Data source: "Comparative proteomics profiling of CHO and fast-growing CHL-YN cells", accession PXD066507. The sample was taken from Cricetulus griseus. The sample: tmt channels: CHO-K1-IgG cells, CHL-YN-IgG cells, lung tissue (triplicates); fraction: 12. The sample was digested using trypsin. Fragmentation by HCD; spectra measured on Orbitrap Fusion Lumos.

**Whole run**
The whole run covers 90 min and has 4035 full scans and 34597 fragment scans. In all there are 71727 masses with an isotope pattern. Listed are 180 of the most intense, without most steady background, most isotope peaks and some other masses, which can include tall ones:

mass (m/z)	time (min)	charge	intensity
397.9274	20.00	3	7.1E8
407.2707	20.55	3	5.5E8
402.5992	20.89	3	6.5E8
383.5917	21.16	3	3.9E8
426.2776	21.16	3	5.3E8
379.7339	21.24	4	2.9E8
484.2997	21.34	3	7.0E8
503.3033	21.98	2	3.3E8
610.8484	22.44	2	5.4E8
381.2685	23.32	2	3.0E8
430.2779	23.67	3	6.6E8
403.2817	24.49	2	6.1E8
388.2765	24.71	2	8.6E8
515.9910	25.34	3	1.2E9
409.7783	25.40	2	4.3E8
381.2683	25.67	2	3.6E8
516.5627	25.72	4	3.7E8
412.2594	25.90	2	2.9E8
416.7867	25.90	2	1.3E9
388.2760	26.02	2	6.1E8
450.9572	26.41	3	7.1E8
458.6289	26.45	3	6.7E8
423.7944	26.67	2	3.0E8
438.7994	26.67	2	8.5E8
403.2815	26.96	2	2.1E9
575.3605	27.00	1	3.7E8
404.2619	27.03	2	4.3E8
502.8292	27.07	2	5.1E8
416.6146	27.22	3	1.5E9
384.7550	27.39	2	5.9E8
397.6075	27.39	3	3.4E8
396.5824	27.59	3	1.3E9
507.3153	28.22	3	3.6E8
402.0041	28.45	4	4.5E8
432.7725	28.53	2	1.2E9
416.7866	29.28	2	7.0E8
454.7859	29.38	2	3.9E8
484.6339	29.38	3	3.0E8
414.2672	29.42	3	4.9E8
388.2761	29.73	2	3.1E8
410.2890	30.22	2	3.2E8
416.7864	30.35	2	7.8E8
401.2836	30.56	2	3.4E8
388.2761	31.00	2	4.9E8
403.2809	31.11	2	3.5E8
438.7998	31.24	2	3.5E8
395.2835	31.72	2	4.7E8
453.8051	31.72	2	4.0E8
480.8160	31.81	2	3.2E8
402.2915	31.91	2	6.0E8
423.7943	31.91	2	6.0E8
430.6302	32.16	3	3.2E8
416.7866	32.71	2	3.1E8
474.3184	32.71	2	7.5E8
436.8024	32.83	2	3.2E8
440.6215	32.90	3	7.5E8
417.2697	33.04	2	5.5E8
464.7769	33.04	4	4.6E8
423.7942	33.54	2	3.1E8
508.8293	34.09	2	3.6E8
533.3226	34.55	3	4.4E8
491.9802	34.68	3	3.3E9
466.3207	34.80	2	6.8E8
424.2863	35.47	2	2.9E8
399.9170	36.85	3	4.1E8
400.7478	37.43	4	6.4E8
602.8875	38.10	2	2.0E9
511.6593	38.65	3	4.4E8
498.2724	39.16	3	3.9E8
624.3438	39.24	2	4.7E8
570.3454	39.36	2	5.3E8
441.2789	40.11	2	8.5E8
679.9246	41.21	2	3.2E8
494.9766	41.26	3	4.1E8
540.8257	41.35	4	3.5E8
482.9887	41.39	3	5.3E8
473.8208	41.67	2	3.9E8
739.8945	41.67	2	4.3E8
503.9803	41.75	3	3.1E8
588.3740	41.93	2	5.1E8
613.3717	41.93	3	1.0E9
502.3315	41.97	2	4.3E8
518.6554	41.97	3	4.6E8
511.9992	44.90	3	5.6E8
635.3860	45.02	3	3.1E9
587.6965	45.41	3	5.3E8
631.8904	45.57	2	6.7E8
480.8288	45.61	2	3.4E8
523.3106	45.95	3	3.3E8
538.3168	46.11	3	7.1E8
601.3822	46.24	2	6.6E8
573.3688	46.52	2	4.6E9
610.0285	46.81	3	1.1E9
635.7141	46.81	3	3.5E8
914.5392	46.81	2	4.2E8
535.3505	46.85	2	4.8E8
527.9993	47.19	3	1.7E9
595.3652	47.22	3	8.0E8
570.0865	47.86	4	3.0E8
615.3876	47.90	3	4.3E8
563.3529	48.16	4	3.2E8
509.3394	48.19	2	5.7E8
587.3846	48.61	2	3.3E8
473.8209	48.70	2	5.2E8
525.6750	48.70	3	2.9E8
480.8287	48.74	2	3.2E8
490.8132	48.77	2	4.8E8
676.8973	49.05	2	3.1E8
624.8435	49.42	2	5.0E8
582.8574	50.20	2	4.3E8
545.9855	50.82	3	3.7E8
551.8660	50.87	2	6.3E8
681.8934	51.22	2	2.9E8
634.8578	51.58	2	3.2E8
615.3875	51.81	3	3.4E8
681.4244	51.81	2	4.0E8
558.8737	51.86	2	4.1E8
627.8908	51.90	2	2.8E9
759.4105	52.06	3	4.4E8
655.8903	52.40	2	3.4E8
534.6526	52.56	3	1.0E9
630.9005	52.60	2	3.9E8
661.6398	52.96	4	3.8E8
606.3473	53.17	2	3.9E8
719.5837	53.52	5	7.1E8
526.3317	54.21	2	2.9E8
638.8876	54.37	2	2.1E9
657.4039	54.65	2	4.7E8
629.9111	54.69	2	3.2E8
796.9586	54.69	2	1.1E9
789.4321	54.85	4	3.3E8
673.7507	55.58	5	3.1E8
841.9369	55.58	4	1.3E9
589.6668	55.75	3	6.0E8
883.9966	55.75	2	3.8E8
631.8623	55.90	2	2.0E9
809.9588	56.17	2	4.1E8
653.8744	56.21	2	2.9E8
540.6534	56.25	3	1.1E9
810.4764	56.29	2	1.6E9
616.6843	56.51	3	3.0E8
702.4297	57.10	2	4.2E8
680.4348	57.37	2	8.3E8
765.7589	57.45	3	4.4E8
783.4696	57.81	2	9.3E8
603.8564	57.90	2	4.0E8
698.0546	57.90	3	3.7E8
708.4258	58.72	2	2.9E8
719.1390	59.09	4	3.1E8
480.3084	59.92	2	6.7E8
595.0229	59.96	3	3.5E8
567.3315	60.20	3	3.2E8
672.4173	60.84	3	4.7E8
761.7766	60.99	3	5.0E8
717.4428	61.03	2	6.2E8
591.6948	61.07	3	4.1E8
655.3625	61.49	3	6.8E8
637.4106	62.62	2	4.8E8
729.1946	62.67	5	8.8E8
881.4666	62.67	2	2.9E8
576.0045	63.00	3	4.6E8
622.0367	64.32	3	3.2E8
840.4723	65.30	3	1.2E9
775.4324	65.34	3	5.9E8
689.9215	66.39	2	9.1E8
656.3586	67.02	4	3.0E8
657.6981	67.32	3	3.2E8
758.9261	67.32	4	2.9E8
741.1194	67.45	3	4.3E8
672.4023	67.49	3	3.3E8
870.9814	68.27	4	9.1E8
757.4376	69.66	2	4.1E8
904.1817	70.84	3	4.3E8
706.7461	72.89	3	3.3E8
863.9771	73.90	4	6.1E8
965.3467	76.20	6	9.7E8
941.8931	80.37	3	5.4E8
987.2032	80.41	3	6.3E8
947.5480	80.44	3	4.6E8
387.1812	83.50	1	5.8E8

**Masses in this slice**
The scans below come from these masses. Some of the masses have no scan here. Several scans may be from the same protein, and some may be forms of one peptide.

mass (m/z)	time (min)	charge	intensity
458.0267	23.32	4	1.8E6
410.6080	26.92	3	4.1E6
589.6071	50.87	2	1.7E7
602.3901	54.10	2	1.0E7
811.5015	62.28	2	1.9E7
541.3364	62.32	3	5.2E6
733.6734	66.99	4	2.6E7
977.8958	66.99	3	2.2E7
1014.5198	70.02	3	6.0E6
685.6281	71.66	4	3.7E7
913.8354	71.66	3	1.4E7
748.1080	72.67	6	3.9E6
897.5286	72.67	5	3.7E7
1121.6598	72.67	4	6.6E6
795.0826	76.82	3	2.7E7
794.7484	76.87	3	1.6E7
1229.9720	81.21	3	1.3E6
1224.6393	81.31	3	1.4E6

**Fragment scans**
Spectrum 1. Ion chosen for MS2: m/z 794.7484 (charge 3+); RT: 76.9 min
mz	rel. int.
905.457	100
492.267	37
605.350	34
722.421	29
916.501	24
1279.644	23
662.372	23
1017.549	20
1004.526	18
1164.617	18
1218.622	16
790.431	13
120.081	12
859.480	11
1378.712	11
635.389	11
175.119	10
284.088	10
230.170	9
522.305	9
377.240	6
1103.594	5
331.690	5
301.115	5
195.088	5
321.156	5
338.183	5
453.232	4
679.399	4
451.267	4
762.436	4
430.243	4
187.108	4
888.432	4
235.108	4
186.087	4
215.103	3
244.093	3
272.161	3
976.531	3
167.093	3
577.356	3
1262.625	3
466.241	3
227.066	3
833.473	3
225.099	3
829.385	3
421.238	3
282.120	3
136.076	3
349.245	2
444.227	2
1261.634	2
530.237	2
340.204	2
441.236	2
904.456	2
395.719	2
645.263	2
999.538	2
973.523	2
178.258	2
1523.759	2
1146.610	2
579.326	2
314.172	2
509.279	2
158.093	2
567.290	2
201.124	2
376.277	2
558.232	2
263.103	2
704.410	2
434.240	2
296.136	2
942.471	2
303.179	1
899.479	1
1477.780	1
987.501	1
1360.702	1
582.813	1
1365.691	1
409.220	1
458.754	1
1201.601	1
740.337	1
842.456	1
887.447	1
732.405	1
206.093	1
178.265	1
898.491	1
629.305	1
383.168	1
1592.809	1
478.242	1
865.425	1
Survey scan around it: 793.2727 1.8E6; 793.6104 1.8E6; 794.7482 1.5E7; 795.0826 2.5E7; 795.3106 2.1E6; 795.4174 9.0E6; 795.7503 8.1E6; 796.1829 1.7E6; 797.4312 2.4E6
First choice: (tmt)-FDLGQDVVDFTGHSLALYR
ID confidence: 99%
Lower-ranked matches: none close
Labelled peaks: imm F = 120.081; imm Y = 136.076; y1-NH3 = 158.093; internal GH-CO = 167.093; y1 = 175.119; internal GQ = 186.087; internal DV-CO = 187.108; internal GH = 195.088; internal SL = 201.124; internal DV = 215.103; internal HS = 225.099; intact tag = 230.170; internal DF-CO = 235.108; internal QD = 244.093; internal DF = 263.103; internal SLA = 272.161; internal GHS = 282.120; internal TGH = 296.136; internal GQD = 301.115; internal DVV = 314.172; y2-NH3 = 321.156; y2 = 338.183; a1 = 349.245; b1 = 377.240; internal TGHS = 383.168; internal HSLA = 409.220; y7-H2O++ = 421.238; y7++ = 430.243; y3-NH3 = 434.240; y3 = 451.267; y8++ = 458.754; b2 = 492.267; y9++ = 509.279; y4 = 522.305; a3 = 577.356; y10++ = 582.813; b3 = 605.350; y5 = 635.389; b4 = 662.372; y6-H2O = 704.410; y6 = 722.421; a5 = 762.436; b5 = 790.431; y7-NH3 = 842.456; y7 = 859.480; b14-H2O++ = 865.425; b6-H2O = 887.447; b6-NH3 = 888.432; y8-H2O = 898.491; y8-NH3 = 899.479; b6 = 905.457; y8 = 916.501; a7 = 976.531; b7-NH3 = 987.501; y9-H2O = 999.538; b7 = 1004.526; y9 = 1017.549; b8 = 1103.594; y10-H2O = 1146.610; y10 = 1164.617; b9-NH3 = 1201.601; b9 = 1218.622; y11-H2O = 1261.634; y11-NH3 = 1262.625; y11 = 1279.644; y12-H2O = 1360.702; b10 = 1365.691; y12 = 1378.712; y13 = 1477.780; b12 = 1523.759; y14 = 1592.809

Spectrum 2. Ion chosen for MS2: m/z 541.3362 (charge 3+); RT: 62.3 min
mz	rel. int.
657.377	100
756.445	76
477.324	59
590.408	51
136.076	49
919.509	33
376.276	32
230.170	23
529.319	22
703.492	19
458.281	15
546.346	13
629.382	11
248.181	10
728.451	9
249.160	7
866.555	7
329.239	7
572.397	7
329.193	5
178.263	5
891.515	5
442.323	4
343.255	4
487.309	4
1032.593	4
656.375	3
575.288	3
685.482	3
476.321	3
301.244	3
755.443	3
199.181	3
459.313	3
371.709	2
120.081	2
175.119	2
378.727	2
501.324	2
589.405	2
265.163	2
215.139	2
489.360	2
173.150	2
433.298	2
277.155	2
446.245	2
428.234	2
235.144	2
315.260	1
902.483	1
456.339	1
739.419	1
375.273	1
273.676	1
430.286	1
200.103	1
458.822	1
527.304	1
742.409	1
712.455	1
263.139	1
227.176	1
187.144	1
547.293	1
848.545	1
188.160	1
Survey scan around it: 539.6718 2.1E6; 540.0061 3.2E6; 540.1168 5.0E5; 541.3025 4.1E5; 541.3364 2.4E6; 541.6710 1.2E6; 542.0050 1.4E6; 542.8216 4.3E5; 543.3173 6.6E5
First choice: (tmt)-VEAQVYILTK(tmt)
ID confidence: 99%
Lower-ranked matches: none close
Labelled peaks: imm Y = 136.076; internal LT-CO = 187.144; internal IL-CO = 199.181; internal AQ = 200.103; internal LT = 215.139; internal IL = 227.176; intact tag = 230.170; internal VY-CO = 235.144; internal YI-CO = 249.160; internal VY = 263.139; internal YI = 277.155; a1 = 301.244; b1 = 329.239; y1 = 376.276; a2 = 430.286; b2 = 458.281; y2-H2O = 459.313; y2 = 477.324; a3 = 501.324; b3 = 529.319; y3-H2O = 572.397; y3 = 590.408; a4 = 629.382; b4 = 657.377; y4-H2O = 685.482; y4 = 703.492; a5 = 728.451; b5-NH3 = 739.419; b5 = 756.445; y5-H2O = 848.545; y5 = 866.555; a6 = 891.515; b6-NH3 = 902.483; b6 = 919.509; b7 = 1032.593

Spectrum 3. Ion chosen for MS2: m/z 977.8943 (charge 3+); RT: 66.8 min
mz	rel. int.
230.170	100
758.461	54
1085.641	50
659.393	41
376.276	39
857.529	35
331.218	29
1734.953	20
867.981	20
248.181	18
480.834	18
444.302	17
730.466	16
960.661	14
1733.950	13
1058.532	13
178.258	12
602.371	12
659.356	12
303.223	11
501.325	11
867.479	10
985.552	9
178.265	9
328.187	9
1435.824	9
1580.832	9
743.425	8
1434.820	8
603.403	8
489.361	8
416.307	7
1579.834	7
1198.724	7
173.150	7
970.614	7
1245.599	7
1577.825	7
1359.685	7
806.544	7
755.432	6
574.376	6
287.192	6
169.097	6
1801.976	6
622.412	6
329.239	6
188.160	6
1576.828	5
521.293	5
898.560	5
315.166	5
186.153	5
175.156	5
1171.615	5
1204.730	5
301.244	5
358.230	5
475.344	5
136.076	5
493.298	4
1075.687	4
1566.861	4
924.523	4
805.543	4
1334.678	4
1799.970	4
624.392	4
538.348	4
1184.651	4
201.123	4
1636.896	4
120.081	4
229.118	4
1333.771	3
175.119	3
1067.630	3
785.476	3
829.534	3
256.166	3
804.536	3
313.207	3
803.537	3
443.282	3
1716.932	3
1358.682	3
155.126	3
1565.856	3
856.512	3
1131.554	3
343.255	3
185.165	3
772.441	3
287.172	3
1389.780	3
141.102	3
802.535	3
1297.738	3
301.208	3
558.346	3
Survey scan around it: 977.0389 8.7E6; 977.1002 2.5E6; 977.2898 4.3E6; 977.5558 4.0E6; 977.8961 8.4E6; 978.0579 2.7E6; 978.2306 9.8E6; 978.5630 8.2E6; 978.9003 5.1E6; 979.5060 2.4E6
First choice: (tmt)-TIGTGVVIDIPAMTEEDK(tmt)NIK(tmt)
ID confidence: 99%
Lower-ranked matches: none close
Labelled peaks: internal PA-CO = 141.102; internal PA = 169.097; internal ID-CO = 201.123; internal ID = 229.118; intact tag = 230.170; internal GVV = 256.166; a1 = 303.223; internal GTGV = 315.166; internal VID = 328.187; b1 = 331.218; y1 = 376.276; a2 = 416.307; b2 = 444.302; y4++ = 480.834; y2 = 489.361; b3 = 501.325; y5++ = 538.348; a4 = 574.376; b4 = 602.371; y3 = 603.403; b5 = 659.393; a6 = 730.466; b6 = 758.461; a7 = 829.534; b7 = 857.529; y11++ = 867.479; y11++ 13C = 867.981; y4 = 960.661; b8 = 970.614; b9-H2O = 1067.630; y5 = 1075.687; b9 = 1085.641; b10 = 1198.724; y6 = 1204.730; y7 = 1333.771; y8 = 1434.820; y8 13C = 1435.824; y9 = 1565.856; y9 13C = 1566.861; y10 = 1636.896; y11-NH3 = 1716.932; y11 = 1733.950; y11 13C = 1734.953

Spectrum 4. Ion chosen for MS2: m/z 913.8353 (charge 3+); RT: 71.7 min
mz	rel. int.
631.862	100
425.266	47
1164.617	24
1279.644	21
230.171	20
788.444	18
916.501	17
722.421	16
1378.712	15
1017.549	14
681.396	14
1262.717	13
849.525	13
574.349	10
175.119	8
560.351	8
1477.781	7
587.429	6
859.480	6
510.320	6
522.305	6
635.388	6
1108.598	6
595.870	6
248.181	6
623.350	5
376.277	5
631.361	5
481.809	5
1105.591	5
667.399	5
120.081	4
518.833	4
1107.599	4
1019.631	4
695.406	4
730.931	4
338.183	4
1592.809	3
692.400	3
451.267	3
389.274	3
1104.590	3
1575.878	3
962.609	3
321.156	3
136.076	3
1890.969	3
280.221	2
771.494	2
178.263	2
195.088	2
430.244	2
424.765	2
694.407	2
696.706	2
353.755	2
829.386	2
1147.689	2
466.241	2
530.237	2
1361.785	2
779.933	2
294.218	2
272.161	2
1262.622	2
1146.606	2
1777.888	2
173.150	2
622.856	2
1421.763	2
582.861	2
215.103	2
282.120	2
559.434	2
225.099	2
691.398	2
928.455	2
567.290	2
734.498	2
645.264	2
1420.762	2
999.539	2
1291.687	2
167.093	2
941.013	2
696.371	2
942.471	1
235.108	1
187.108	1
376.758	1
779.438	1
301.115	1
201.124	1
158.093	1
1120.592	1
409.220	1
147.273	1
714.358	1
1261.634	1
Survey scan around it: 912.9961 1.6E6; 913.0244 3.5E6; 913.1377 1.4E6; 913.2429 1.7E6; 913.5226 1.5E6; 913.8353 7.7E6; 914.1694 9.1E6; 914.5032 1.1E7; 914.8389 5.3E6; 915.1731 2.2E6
Compared with scan 1, the neutral mass is about 357.26 Da heavier. Shared peaks include that scan's y7++, y8, y9, y10, y11, y12, y13 and y14. Shifted by that mass: scan 1's b1 to 734.498 (b2 here), b2 to 849.525 (b3 here), b3 to 962.609 (b4 here), b4 to 1019.631 (b5 here), b5 to 1147.689 (b6 here).
First choice: (tmt)-K(tmt)FDLGQDVVDFTGHSLALYR
ID confidence: 99%
Lower-ranked matches: none close
Labelled peaks: imm F = 120.081; imm Y = 136.076; y1-NH3 = 158.093; internal GH-CO = 167.093; y1 = 175.119; internal DV-CO = 187.108; internal GH = 195.088; internal SL = 201.124; internal DV = 215.103; internal HS = 225.099; intact tag = 230.171; internal SLA = 272.161; internal GHS = 282.120; b1++ = 294.218; internal GQD = 301.115; y2-NH3 = 321.156; y2 = 338.183; internal HSLA = 409.220; b3++ = 425.266; y7++ = 430.244; y3 = 451.267; b4++ = 481.809; b5++ = 510.320; y4 = 522.305; a1 = 559.434; b6++ = 574.349; b1 = 587.429; b7-H2O++ = 622.856; b7-NH3++ = 623.350; b7++ = 631.862; y5 = 635.388; b8++ = 681.396; y6 = 722.421; b9++ = 730.931; b2 = 734.498; b10-H2O++ = 779.438; b10-NH3++ = 779.933; b10++ = 788.444; b3 = 849.525; y7 = 859.480; y8 = 916.501; b13++ = 941.013; b4 = 962.609; y9-H2O = 999.539; y9 = 1017.549; b5 = 1019.631; y10-H2O = 1146.606; b6 = 1147.689; y10 = 1164.617; y11-H2O = 1261.634; y11-NH3 = 1262.622; b7 = 1262.717; y11 = 1279.644; b8 = 1361.785; y12 = 1378.712; y13 = 1477.781; b10 = 1575.878; y14 = 1592.809; y16 = 1777.888; y17 = 1890.969

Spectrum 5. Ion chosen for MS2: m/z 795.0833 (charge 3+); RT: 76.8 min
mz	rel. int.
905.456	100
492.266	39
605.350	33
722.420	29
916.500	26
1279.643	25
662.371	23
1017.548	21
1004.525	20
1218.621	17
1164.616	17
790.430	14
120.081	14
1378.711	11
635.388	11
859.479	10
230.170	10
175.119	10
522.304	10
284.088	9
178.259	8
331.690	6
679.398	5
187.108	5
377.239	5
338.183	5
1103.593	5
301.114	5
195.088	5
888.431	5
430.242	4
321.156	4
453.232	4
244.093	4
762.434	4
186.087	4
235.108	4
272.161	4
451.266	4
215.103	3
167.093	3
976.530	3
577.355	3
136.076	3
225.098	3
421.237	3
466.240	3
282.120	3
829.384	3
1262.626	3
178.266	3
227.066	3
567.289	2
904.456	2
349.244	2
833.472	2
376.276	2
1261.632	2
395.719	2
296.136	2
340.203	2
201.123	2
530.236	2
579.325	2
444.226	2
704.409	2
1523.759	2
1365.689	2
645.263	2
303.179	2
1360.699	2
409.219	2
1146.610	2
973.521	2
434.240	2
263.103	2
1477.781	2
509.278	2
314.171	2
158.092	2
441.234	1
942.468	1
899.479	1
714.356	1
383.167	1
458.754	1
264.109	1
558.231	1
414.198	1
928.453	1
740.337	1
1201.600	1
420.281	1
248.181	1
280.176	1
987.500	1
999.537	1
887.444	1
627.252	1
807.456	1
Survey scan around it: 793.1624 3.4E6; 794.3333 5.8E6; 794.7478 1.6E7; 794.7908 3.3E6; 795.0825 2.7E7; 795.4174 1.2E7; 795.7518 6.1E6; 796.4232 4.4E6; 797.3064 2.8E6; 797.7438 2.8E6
First choice: (tmt)-FDLGQDVVDFTGHSLALYR via the M+1 peak
ID confidence: 99%
Lower-ranked matches: none close
Labelled peaks: imm F = 120.081; imm Y = 136.076; y1-NH3 = 158.092; internal GH-CO = 167.093; y1 = 175.119; internal GQ = 186.087; internal DV-CO = 187.108; internal GH = 195.088; internal SL = 201.123; internal DV = 215.103; internal HS = 225.098; intact tag = 230.170; internal DF-CO = 235.108; internal QD = 244.093; internal DF = 263.103; internal GHS-H2O = 264.109; internal SLA = 272.161; internal GHS = 282.120; internal TGH = 296.136; internal GQD = 301.114; internal DVV = 314.171; y2-NH3 = 321.156; y2 = 338.183; a1 = 349.244; b1 = 377.239; internal TGHS = 383.167; internal HSLA = 409.219; internal DLGQ = 414.198; y7-H2O++ = 421.237; y7++ = 430.242; y3-NH3 = 434.240; y3 = 451.266; y8++ = 458.754; b2 = 492.266; y9++ = 509.278; y4 = 522.304; a3 = 577.355; b3 = 605.350; y5 = 635.388; b4 = 662.371; y6-H2O = 704.409; y6 = 722.420; a5 = 762.434; b5 = 790.430; y7 = 859.479; b6-H2O = 887.444; b6-NH3 = 888.431; y8-NH3 = 899.479; b6 = 905.456; y8 = 916.500; a7 = 976.530; b7-NH3 = 987.500; y9-H2O = 999.537; b7 = 1004.525; y9 = 1017.548; b8 = 1103.593; y10-H2O = 1146.610; y10 = 1164.616; b9-NH3 = 1201.600; b9 = 1218.621; y11-H2O = 1261.632; y11-NH3 = 1262.626; y11 = 1279.643; y12-H2O = 1360.699; b10 = 1365.689; y12 = 1378.711; y13 = 1477.781; b12 = 1523.759

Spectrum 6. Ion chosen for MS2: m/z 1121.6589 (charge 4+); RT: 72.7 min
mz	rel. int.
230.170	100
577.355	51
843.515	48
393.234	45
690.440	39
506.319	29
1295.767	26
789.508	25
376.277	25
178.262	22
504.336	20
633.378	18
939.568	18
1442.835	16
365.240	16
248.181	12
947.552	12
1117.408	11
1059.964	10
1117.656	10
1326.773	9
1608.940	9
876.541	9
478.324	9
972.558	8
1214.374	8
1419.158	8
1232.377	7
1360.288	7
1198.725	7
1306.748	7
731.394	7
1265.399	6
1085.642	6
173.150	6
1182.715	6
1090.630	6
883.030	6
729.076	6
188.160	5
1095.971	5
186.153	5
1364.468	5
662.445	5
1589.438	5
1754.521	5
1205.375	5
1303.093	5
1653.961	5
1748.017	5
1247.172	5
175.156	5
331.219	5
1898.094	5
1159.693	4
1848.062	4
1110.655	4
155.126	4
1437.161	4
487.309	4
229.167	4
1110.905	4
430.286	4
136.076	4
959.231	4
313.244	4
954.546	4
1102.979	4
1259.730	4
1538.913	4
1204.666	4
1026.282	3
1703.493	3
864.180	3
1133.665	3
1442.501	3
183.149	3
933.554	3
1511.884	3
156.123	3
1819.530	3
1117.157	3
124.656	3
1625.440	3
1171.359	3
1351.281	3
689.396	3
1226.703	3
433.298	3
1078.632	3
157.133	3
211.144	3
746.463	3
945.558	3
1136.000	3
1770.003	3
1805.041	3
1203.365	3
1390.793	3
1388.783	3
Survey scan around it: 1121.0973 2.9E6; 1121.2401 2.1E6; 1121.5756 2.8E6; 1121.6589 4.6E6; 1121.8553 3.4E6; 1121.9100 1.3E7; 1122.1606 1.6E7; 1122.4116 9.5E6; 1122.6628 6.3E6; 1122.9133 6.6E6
First choice: (tmt)-YIAIVSTTVETK(tmt)EPEK(tmt)EIRPALELLEPIEQK(tmt)
ID confidence: 99%
Lower-ranked matches: none close
Labelled peaks: imm Y = 136.076; internal PI-CO = 183.149; internal PI = 211.144; intact tag = 230.170; a1 = 365.240; y1 = 376.277; b1 = 393.234; a2 = 478.324; y2-NH3 = 487.309; y2 = 504.336; b2 = 506.319; b3 = 577.355; y3 = 633.378; a4 = 662.445; b4 = 690.440; y4 = 746.463; b5 = 789.508; y5 = 843.515; y18+++ = 864.180; b6 = 876.541; b12++ = 883.030; y14++ = 939.568; b13++ = 947.552; y6-H2O = 954.546; b19+++ = 959.231; y6 = 972.558; y20+++ = 1026.282; y21+++ = 1059.964; b8 = 1078.632; y7 = 1085.642; b23+++ = 1095.971; y22+++ = 1102.979; prec-H2O++++ = 1117.157; prec-NH3++++ = 1117.408; prec-NH3++++ 13C = 1117.656; b24+++ = 1133.665; y23+++ = 1136.000; b9-H2O = 1159.693; b25+++ = 1171.359; y16++ = 1182.715; y8 = 1198.725; y25+++ = 1203.365; b26+++ = 1214.374; y26+++ = 1232.377; y27+++ = 1265.399; y18++ = 1295.767; y28+++ = 1303.093; b10 = 1306.748; y29+++ = 1326.773; b18-H2O++ = 1351.281; b18++ = 1360.288; y30+++ = 1364.468; y11 = 1511.884; y20++ = 1538.913; y21++ = 1589.438; y12 = 1608.940; y22++ = 1653.961; y23++ = 1703.493; b12-NH3 = 1748.017; y26++ = 1848.062

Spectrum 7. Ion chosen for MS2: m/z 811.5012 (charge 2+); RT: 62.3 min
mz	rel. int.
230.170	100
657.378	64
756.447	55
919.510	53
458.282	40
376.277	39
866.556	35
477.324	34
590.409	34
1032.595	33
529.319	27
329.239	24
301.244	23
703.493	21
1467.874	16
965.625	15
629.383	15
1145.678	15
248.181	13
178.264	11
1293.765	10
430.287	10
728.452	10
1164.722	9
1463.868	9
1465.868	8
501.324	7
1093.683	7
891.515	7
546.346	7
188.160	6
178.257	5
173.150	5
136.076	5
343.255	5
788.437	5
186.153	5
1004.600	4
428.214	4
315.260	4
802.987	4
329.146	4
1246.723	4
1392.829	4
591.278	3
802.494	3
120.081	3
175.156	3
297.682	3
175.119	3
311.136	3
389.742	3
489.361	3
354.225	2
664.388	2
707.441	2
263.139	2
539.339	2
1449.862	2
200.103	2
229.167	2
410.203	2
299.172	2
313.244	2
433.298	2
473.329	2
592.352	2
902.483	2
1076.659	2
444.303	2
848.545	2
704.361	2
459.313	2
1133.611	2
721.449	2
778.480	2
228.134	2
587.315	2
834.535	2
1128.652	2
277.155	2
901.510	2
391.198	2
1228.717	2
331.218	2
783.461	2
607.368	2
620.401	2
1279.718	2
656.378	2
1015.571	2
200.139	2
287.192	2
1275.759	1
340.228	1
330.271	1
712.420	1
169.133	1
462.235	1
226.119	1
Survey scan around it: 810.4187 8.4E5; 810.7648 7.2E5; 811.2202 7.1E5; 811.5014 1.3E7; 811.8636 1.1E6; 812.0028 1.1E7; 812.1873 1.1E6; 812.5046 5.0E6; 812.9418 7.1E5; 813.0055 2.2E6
Same neutral mass as scan 2, in a different charge state and at about the same time. Recurring here: scan 2's b5, b6, b7, y1, y2, y3, y4 and y5.
First choice: (tmt)-VEAQVYILTK(tmt)
ID confidence: 99%
Lower-ranked matches: none close
Labelled peaks: imm Y = 136.076; internal AQ = 200.103; internal QV-CO = 200.139; internal QV = 228.134; intact tag = 230.170; internal VY = 263.139; internal YI = 277.155; internal AQV = 299.172; a1 = 301.244; internal EAQ-H2O = 311.136; internal EAQ = 329.146; b1 = 329.239; y1 = 376.277; internal QVY = 391.198; internal EAQV = 428.214; a2 = 430.287; b2 = 458.282; y2-H2O = 459.313; internal AQVY = 462.235; y2 = 477.324; a3 = 501.324; b3 = 529.319; y3 = 590.409; a4 = 629.383; b4 = 657.378; y4 = 703.493; a5 = 728.452; b5 = 756.447; prec-H2O++ = 802.494; prec-NH3++ = 802.987; y5-H2O = 848.545; y5 = 866.556; a6 = 891.515; b6-NH3 = 902.483; b6 = 919.510; y6 = 965.625; a7 = 1004.600; b7-NH3 = 1015.571; b7 = 1032.595; y7-NH3 = 1076.659; y7 = 1093.683; b8-NH3 = 1128.652; b8 = 1145.678; y8 = 1164.722; b9-H2O = 1228.717; b9 = 1246.723; y9-H2O = 1275.759; y9 = 1293.765

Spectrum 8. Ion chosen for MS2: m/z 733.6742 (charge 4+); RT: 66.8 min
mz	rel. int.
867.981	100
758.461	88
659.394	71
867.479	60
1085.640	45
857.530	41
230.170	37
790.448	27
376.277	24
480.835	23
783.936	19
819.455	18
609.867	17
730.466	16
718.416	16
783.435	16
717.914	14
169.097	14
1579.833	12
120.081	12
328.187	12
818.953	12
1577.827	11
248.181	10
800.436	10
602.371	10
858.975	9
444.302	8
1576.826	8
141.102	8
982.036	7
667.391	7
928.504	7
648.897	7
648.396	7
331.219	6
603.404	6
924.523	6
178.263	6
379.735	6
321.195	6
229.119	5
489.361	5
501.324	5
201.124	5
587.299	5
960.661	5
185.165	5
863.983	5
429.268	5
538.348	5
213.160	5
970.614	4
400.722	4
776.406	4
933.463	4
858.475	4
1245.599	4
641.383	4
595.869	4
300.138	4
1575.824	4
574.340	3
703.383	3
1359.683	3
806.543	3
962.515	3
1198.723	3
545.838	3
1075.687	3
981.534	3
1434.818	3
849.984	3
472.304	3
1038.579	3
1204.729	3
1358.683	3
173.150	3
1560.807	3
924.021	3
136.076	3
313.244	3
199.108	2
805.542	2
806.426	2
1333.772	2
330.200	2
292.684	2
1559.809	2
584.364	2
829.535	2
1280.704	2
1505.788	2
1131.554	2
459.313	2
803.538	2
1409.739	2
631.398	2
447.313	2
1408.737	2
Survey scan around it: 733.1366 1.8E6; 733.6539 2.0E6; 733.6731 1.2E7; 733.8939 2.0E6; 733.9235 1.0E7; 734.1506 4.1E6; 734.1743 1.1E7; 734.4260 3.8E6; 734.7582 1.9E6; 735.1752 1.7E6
The same neutral mass as scan 3, in a different charge state and at about the same time. The peaks in common include scan 3's y4, y4++, y5, y5++, y6, y7, y8 and y11++.
First choice: (tmt)-TIGTGVVIDIPAMTEEDK(tmt)NIK(tmt)
ID confidence: 99%
Lower-ranked matches: none close
Labelled peaks: internal PA-CO = 141.102; internal PA = 169.097; internal VI-CO = 185.165; internal ID-CO = 201.124; internal VI = 213.160; internal ID = 229.119; intact tag = 230.170; internal PAM = 300.138; internal VID = 328.187; b1 = 331.219; y1 = 376.277; b2 = 444.302; y4++ = 480.835; y2 = 489.361; b3 = 501.324; y5++ = 538.348; b4-H2O = 584.364; b4 = 602.371; y3 = 603.404; a5 = 631.398; b5-H2O = 641.383; b5 = 659.394; y7++ = 667.391; y8++ = 717.914; y8++ 13C = 718.416; a6 = 730.466; b6 = 758.461; y9++ = 783.435; y9++ 13C = 783.936; y10++ = 818.953; y10++ 13C = 819.455; a7 = 829.535; b7 = 857.530; y11-H2O++ = 858.475; y11++ = 867.479; y11++ 13C = 867.981; y12++ = 924.021; y4 = 960.661; b8 = 970.614; y13++ = 981.534; y5 = 1075.687; b9 = 1085.640; b10 = 1198.723; y6 = 1204.729; y7 = 1333.772; y8 = 1434.818

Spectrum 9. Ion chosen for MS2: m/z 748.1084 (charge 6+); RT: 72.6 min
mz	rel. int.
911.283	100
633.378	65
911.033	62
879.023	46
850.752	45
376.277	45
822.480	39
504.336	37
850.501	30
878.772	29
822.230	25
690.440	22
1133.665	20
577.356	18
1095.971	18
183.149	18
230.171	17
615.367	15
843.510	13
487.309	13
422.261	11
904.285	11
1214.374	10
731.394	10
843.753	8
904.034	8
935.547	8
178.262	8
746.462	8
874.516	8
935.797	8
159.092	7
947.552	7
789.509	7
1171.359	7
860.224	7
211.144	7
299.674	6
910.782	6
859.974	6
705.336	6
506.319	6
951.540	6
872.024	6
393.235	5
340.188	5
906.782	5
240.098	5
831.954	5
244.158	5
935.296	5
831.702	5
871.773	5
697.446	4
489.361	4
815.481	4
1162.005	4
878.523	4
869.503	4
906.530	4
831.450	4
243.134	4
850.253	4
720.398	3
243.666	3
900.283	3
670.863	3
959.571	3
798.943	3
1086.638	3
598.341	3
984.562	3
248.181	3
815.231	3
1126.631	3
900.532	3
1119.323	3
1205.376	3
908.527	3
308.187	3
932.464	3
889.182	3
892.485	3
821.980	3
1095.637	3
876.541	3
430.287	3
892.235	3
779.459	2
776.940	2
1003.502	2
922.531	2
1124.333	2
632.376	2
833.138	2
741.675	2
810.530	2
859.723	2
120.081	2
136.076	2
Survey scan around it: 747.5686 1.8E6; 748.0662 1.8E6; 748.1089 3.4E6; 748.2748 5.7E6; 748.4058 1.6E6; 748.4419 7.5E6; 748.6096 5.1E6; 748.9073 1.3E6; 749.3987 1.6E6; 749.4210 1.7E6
Same neutral mass as scan 6, at another charge and at about the same time. Recurring here: that scan's b24+++, b25+++, b26+++, y1, y2, y3, y4 and y5.
First choice: (tmt)-YIAIVSTTVETK(tmt)EPEK(tmt)EIRPALELLEPIEQK(tmt)
ID confidence: 99%
Lower-ranked matches: none close
Labelled peaks: imm Y = 136.076; intact tag = 230.171; y2-NH3++ = 244.158; y3-H2O++ = 308.187; internal LEP = 340.188; y1 = 376.277; b1 = 393.235; y5++ = 422.261; y2-NH3 = 487.309; y2 = 504.336; b2 = 506.319; b3 = 577.356; y3-H2O = 615.367; y3 = 633.378; b4 = 690.440; y4 = 746.462; b5 = 789.509; y5 = 843.510; b17+++ = 869.503; b12-NH3++ = 874.516; b6 = 876.541; b13++ = 947.552; b7-H2O = 959.571; b23+++ = 1095.971; b24+++ = 1133.665; b25+++ = 1171.359; b26+++ = 1214.374

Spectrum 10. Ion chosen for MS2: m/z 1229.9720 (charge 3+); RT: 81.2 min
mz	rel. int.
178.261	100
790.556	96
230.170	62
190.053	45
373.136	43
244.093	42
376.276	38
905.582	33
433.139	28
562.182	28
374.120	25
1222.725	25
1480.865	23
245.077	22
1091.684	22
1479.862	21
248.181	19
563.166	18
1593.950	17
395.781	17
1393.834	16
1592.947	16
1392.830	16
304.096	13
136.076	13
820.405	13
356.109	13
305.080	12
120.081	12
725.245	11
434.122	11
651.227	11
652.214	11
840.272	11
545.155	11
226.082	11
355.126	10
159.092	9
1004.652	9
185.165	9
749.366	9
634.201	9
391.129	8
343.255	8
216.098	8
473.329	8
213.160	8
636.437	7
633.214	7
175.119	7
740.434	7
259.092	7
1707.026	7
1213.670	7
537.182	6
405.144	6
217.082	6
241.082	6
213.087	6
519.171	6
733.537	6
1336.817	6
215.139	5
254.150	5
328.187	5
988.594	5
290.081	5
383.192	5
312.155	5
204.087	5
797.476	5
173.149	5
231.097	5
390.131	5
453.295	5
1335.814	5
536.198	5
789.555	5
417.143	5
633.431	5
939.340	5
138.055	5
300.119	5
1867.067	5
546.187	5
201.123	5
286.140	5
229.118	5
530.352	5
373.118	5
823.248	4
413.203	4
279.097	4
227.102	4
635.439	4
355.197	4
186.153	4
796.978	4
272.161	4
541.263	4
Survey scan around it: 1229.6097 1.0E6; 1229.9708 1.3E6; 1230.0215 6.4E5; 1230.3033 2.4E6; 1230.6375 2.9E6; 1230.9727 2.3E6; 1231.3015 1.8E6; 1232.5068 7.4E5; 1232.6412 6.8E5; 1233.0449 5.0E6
First choice: (ac)-M(ox)DEEYDVIVLGTGLTEC(cam)ILSGIMSVNGK(tmt)K(tmt)
ID confidence: 90%
Lower-ranked matches: none close
Labelled peaks: imm Y = 136.076; b1 = 190.053; internal GTG = 216.098; intact tag = 230.170; b2-CH4SO = 241.082; internal LGT-H2O = 254.150; internal LGT = 272.161; b2 = 305.080; internal DVI = 328.187; internal DEE-H2O = 356.109; internal TEC(cam)-H2O = 373.118; internal DEE = 374.120; y1 = 376.276; internal TEC(cam) = 391.129; y3++ = 395.781; b3 = 434.122; internal DEEY = 537.182; b4-H2O = 545.155; b4 = 563.166; y2 = 733.537; y3 = 790.556; b6-H2O = 823.248

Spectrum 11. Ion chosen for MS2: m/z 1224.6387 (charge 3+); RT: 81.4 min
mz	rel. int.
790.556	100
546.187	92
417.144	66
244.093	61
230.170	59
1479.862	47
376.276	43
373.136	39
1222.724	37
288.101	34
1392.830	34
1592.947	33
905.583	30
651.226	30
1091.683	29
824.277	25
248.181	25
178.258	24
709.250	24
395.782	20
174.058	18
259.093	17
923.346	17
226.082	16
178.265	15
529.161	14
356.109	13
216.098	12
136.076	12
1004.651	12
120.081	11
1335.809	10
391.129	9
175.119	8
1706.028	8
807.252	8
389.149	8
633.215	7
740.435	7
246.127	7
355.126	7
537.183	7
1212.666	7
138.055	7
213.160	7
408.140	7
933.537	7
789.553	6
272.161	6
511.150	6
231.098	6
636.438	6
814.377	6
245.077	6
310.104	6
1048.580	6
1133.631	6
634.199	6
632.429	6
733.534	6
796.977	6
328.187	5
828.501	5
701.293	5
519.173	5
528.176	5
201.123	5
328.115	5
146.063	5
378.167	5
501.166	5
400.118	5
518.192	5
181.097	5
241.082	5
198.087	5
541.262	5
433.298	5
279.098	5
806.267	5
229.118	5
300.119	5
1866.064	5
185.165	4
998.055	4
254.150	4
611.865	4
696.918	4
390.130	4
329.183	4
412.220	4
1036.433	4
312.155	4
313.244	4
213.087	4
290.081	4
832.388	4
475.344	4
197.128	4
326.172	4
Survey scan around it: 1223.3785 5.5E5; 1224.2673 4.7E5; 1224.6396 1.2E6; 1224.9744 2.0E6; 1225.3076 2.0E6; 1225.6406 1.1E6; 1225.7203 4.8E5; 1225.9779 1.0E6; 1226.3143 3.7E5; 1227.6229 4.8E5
Compared with scan 10, the neutral mass is about 16.00 Da lighter. Shared peaks include scan 10's y1, y2, y3 and y3++. Shifted by that mass: scan 10's b1 to 174.058.
First choice: (ac)-MDEEYDVIVLGTGLTEC(cam)ILSGIMSVNGK(tmt)K(tmt)
ID confidence: 60%
Lower-ranked matches: none close
Labelled peaks: imm Y = 136.076; a1 = 146.063; b1 = 174.058; intact tag = 230.170; y1 = 376.276; a3 = 390.130; y3++ = 395.782; b3-H2O = 400.118; b4-H2O = 529.161; y2 = 733.534; y3 = 790.556; b6-H2O = 807.252

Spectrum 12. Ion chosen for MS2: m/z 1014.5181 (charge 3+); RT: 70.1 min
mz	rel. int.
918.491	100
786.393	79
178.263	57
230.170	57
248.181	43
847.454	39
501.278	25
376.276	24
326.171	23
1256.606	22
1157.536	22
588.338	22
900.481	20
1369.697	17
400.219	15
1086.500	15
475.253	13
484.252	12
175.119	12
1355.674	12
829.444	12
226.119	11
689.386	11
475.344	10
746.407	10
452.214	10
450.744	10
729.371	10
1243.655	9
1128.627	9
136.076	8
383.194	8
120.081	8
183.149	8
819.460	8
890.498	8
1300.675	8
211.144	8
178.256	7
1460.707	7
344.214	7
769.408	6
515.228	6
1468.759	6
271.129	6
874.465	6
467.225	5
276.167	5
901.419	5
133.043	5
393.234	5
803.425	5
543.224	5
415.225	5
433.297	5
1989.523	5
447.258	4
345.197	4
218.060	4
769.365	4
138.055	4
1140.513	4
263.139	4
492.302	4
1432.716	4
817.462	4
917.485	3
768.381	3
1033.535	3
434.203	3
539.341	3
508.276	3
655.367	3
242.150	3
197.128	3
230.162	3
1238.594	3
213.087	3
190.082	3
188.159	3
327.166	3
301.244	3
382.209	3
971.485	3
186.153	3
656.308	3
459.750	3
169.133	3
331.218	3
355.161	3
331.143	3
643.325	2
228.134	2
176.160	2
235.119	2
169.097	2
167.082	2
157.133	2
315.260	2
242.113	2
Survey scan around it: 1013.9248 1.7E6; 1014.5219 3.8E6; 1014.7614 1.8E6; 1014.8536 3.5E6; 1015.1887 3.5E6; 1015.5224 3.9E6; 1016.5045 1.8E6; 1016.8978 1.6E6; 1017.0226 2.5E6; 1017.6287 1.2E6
First choice: (tmt)-NMITGTAPLDGC(cam)ILVVAANDGPMPQTR
ID confidence: 99%
Lower-ranked matches: none close
Labelled peaks: imm C(cam) = 133.043; internal AP = 169.097; y1 = 175.119; internal PL-CO = 183.149; internal PL = 211.144; internal GC(cam) = 218.060; internal PQ = 226.119; intact tag = 230.170; internal VAA = 242.150; y2 = 276.167; internal PLD = 326.171; internal PQT = 327.166; internal GC(cam)I = 331.143; b1 = 344.214; internal PLDG = 383.194; a2 = 447.258; b2 = 475.253; y4-NH3 = 484.252; y4 = 501.278; internal PLDGC(cam) = 543.224; b3 = 588.338; internal PLDGC(cam)I = 656.308; b4 = 689.386; y6 = 729.371; b5 = 746.407; y7-H2O = 768.381; y7-NH3 = 769.365; y7 = 786.393; a6 = 819.460; b6-H2O = 829.444; b6 = 847.454; a7 = 890.498; b7-H2O = 900.481; y8 = 901.419; b7 = 918.491; y10 = 1086.500; b9 = 1128.627; y11-NH3 = 1140.513; y11 = 1157.536; y12-H2O = 1238.594; b10 = 1243.655; y12 = 1256.606; b11 = 1300.675; y13 = 1355.674; a12 = 1432.716; b12 = 1460.707; y14 = 1468.759

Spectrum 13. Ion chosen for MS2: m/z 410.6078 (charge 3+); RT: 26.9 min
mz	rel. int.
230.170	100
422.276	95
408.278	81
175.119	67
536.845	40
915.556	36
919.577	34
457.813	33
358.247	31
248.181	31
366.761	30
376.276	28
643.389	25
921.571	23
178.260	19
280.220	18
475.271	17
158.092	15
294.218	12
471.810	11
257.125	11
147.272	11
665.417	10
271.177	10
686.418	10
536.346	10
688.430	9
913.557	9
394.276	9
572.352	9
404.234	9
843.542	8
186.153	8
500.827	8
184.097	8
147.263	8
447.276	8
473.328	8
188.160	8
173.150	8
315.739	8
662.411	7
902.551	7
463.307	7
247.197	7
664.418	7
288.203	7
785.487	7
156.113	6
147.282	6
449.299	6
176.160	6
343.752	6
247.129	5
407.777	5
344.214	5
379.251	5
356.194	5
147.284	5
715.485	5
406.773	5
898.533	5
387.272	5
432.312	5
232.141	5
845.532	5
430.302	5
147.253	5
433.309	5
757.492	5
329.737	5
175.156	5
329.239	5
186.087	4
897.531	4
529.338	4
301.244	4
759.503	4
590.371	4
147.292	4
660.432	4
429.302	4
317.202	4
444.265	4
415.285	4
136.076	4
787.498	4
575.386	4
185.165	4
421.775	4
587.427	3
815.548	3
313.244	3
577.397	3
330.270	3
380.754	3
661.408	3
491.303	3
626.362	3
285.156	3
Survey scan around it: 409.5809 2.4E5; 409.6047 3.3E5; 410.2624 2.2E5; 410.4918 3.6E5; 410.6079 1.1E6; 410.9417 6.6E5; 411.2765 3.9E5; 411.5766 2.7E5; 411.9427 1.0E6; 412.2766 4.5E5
First choice: (tmt)-K(tmt)AGQVIR
ID confidence: 99%
Lower-ranked matches: none close
Labelled peaks: y1-NH3 = 158.092; y1 = 175.119; intact tag = 230.170; internal AGQ = 257.125; y2-NH3 = 271.177; internal GQV = 285.156; y2 = 288.203; b1++ = 294.218; b2++ = 329.737; internal AGQV = 356.194; b3++ = 358.247; y3 = 387.272; b4++ = 422.276; b5++ = 471.810; y5 = 572.352; b1 = 587.427; y6-NH3 = 626.362; y6 = 643.389; b3 = 715.485; a4 = 815.548; b4 = 843.542

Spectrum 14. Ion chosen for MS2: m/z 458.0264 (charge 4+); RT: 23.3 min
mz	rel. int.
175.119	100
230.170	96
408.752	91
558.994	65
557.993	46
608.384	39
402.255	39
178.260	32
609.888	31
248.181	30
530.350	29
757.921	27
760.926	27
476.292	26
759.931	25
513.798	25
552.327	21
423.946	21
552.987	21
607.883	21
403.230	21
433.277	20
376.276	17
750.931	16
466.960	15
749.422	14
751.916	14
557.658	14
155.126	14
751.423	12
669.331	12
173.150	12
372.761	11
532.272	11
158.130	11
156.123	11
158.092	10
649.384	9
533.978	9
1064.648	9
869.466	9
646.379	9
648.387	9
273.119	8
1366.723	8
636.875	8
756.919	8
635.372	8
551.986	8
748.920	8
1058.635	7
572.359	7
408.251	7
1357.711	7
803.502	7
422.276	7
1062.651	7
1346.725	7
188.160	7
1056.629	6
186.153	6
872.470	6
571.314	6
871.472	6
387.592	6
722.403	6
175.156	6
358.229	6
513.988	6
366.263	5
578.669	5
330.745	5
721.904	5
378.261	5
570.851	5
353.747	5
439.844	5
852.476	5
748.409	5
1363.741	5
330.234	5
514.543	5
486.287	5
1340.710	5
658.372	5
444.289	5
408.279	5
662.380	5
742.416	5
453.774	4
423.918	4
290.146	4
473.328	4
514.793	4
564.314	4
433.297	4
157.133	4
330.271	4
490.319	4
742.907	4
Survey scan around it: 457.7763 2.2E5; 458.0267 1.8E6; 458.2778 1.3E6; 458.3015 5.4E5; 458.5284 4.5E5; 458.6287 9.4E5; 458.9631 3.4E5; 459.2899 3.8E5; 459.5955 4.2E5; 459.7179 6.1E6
First choice: (tmt)-TK(tmt)DK(tmt)HEIDR
ID confidence: 99%
Lower-ranked matches: none close
Labelled peaks: y1-NH3 = 158.092; y1 = 175.119; intact tag = 230.170; y2-NH3 = 273.119; y2 = 290.146; b4+++ = 387.592; b3++ = 402.255; y3 = 403.230; b5+++ = 433.277; prec-NH3++++ = 453.774; b6+++ = 476.292; y6++ = 513.798; b7+++ = 513.988; y4 = 532.272; b8+++ = 552.327; y7++ = 571.314; y5 = 669.331; b3 = 803.502

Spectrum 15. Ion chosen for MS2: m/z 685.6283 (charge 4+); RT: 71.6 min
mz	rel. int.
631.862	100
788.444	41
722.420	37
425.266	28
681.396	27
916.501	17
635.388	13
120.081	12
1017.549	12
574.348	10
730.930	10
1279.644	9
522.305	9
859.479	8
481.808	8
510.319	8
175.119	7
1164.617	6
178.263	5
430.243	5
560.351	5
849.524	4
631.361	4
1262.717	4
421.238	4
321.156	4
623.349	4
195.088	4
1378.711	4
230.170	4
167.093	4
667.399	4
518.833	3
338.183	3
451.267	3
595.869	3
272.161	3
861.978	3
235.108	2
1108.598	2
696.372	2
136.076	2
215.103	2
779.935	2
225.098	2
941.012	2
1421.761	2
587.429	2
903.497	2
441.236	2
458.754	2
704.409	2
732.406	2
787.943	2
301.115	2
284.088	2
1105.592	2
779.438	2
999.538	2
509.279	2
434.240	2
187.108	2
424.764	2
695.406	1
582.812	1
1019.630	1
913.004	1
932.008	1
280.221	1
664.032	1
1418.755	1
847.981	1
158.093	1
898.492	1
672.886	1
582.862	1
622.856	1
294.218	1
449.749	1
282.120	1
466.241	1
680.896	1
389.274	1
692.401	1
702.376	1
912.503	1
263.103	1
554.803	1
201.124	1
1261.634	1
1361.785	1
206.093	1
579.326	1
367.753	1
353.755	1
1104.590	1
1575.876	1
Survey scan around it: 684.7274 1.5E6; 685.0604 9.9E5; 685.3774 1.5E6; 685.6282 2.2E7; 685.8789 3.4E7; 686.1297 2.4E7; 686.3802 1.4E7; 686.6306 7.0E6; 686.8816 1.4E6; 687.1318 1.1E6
The same neutral mass as scan 4, in a different charge state and at about the same time. Recurring here: scan 4's y6, y7, y7++, y8, y9, y10, y11 and y12.
First choice: (tmt)-K(tmt)FDLGQDVVDFTGHSLALYR
ID confidence: 99%
Lower-ranked matches: none close
Labelled peaks: imm F = 120.081; imm Y = 136.076; y1-NH3 = 158.093; internal GH-CO = 167.093; y1 = 175.119; internal DV-CO = 187.108; internal GH = 195.088; internal SL = 201.124; internal DV = 215.103; internal HS = 225.098; intact tag = 230.170; internal FD-CO = 235.108; internal FD = 263.103; internal SLA = 272.161; internal GHS = 282.120; b1++ = 294.218; internal GQD = 301.115; y2-NH3 = 321.156; y2 = 338.183; b2++ = 367.753; y7-H2O++ = 421.238; b3++ = 425.266; y7++ = 430.243; y3-NH3 = 434.240; y8-H2O++ = 449.749; y3 = 451.267; y8++ = 458.754; b4++ = 481.808; y9++ = 509.279; b5++ = 510.319; y4 = 522.305; b6++ = 574.348; y10++ = 582.812; b1 = 587.429; b7-H2O++ = 622.856; b7-NH3++ = 623.349; b7++ = 631.862; y5 = 635.388; b8-NH3++ = 672.886; b8++ = 681.396; b15+++ = 702.376; y6-H2O = 704.409; y6 = 722.420; b9++ = 730.930; b10-H2O++ = 779.438; b10-NH3++ = 779.935; b10++ = 788.444; b3 = 849.524; y7 = 859.479; b11++ = 861.978; y8-H2O = 898.492; b12-H2O++ = 903.497; b12++ = 912.503; b12++ 13C = 913.004; y8 = 916.501; b13-H2O++ = 932.008; b13++ = 941.012; y9-H2O = 999.538; y9 = 1017.549; b5 = 1019.630; y10 = 1164.617; y11-H2O = 1261.634; b7 = 1262.717; y11 = 1279.644; b8 = 1361.785; y12 = 1378.711; b10 = 1575.876

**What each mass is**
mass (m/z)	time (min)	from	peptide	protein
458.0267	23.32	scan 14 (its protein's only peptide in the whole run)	(tmt)-TK(tmt)DK(tmt)HEIDR	Grk2 (rests on one peptide)
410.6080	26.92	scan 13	(tmt)-K(tmt)AGQVIR	a variant or close relative of Gdi2
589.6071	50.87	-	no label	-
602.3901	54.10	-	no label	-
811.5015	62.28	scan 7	(tmt)-VEAQVYILTK(tmt)	Elongation factor Tu (A0A061IAR7)
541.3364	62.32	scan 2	(tmt)-VEAQVYILTK(tmt)	Elongation factor Tu (A0A061IAR7)
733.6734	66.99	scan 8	(tmt)-TIGTGVVIDIPAMTEEDK(tmt)NIK(tmt)	Elongation factor Tu (A0A061IAR7)
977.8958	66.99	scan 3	(tmt)-TIGTGVVIDIPAMTEEDK(tmt)NIK(tmt)	Elongation factor Tu (A0A061IAR7)
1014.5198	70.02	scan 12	(tmt)-NMITGTAPLDGC(cam)ILVVAANDGPMPQTR	Elongation factor Tu (A0A061IAR7)
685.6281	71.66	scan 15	(tmt)-K(tmt)FDLGQDVVDFTGHSLALYR	Gdi2
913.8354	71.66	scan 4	(tmt)-K(tmt)FDLGQDVVDFTGHSLALYR	Gdi2
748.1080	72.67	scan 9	(tmt)-YIAIVSTTVETK(tmt)EPEK(tmt)EIRPALELLEPIEQK(tmt)	Gdi2
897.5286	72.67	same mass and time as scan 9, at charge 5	(tmt)-YIAIVSTTVETK(tmt)EPEK(tmt)EIRPALELLEPIEQK(tmt)	Gdi2
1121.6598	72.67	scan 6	(tmt)-YIAIVSTTVETK(tmt)EPEK(tmt)EIRPALELLEPIEQK(tmt)	Gdi2
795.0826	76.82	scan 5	(tmt)-FDLGQDVVDFTGHSLALYR via the M+1 peak	Gdi2
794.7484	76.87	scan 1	(tmt)-FDLGQDVVDFTGHSLALYR	Gdi2
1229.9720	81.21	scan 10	(ac)-M(ox)DEEYDVIVLGTGLTEC(cam)ILSGIMSVNGK(tmt)K(tmt)	Gdi2 (or a close relative)
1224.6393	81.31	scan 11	(ac)-MDEEYDVIVLGTGLTEC(cam)ILSGIMSVNGK(tmt)K(tmt) (uncertain)	Gdi2 (or a close relative), if the peptide is right

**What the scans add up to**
- Scans 1, 4, 5, 6, 9, 10, 13 and 15: 5 peptides of Rab GDP dissociation inhibitor (Gdi2, G3GR73) or of its close relatives. Scan 11 may belong here too.
- Scans 2, 3, 7, 8 and 12: 3 peptides of Elongation factor Tu (H671_3g10221, A0A061IAR7). These scans cover residues 136-162, 358-367 and 436-456 of its 458 residues.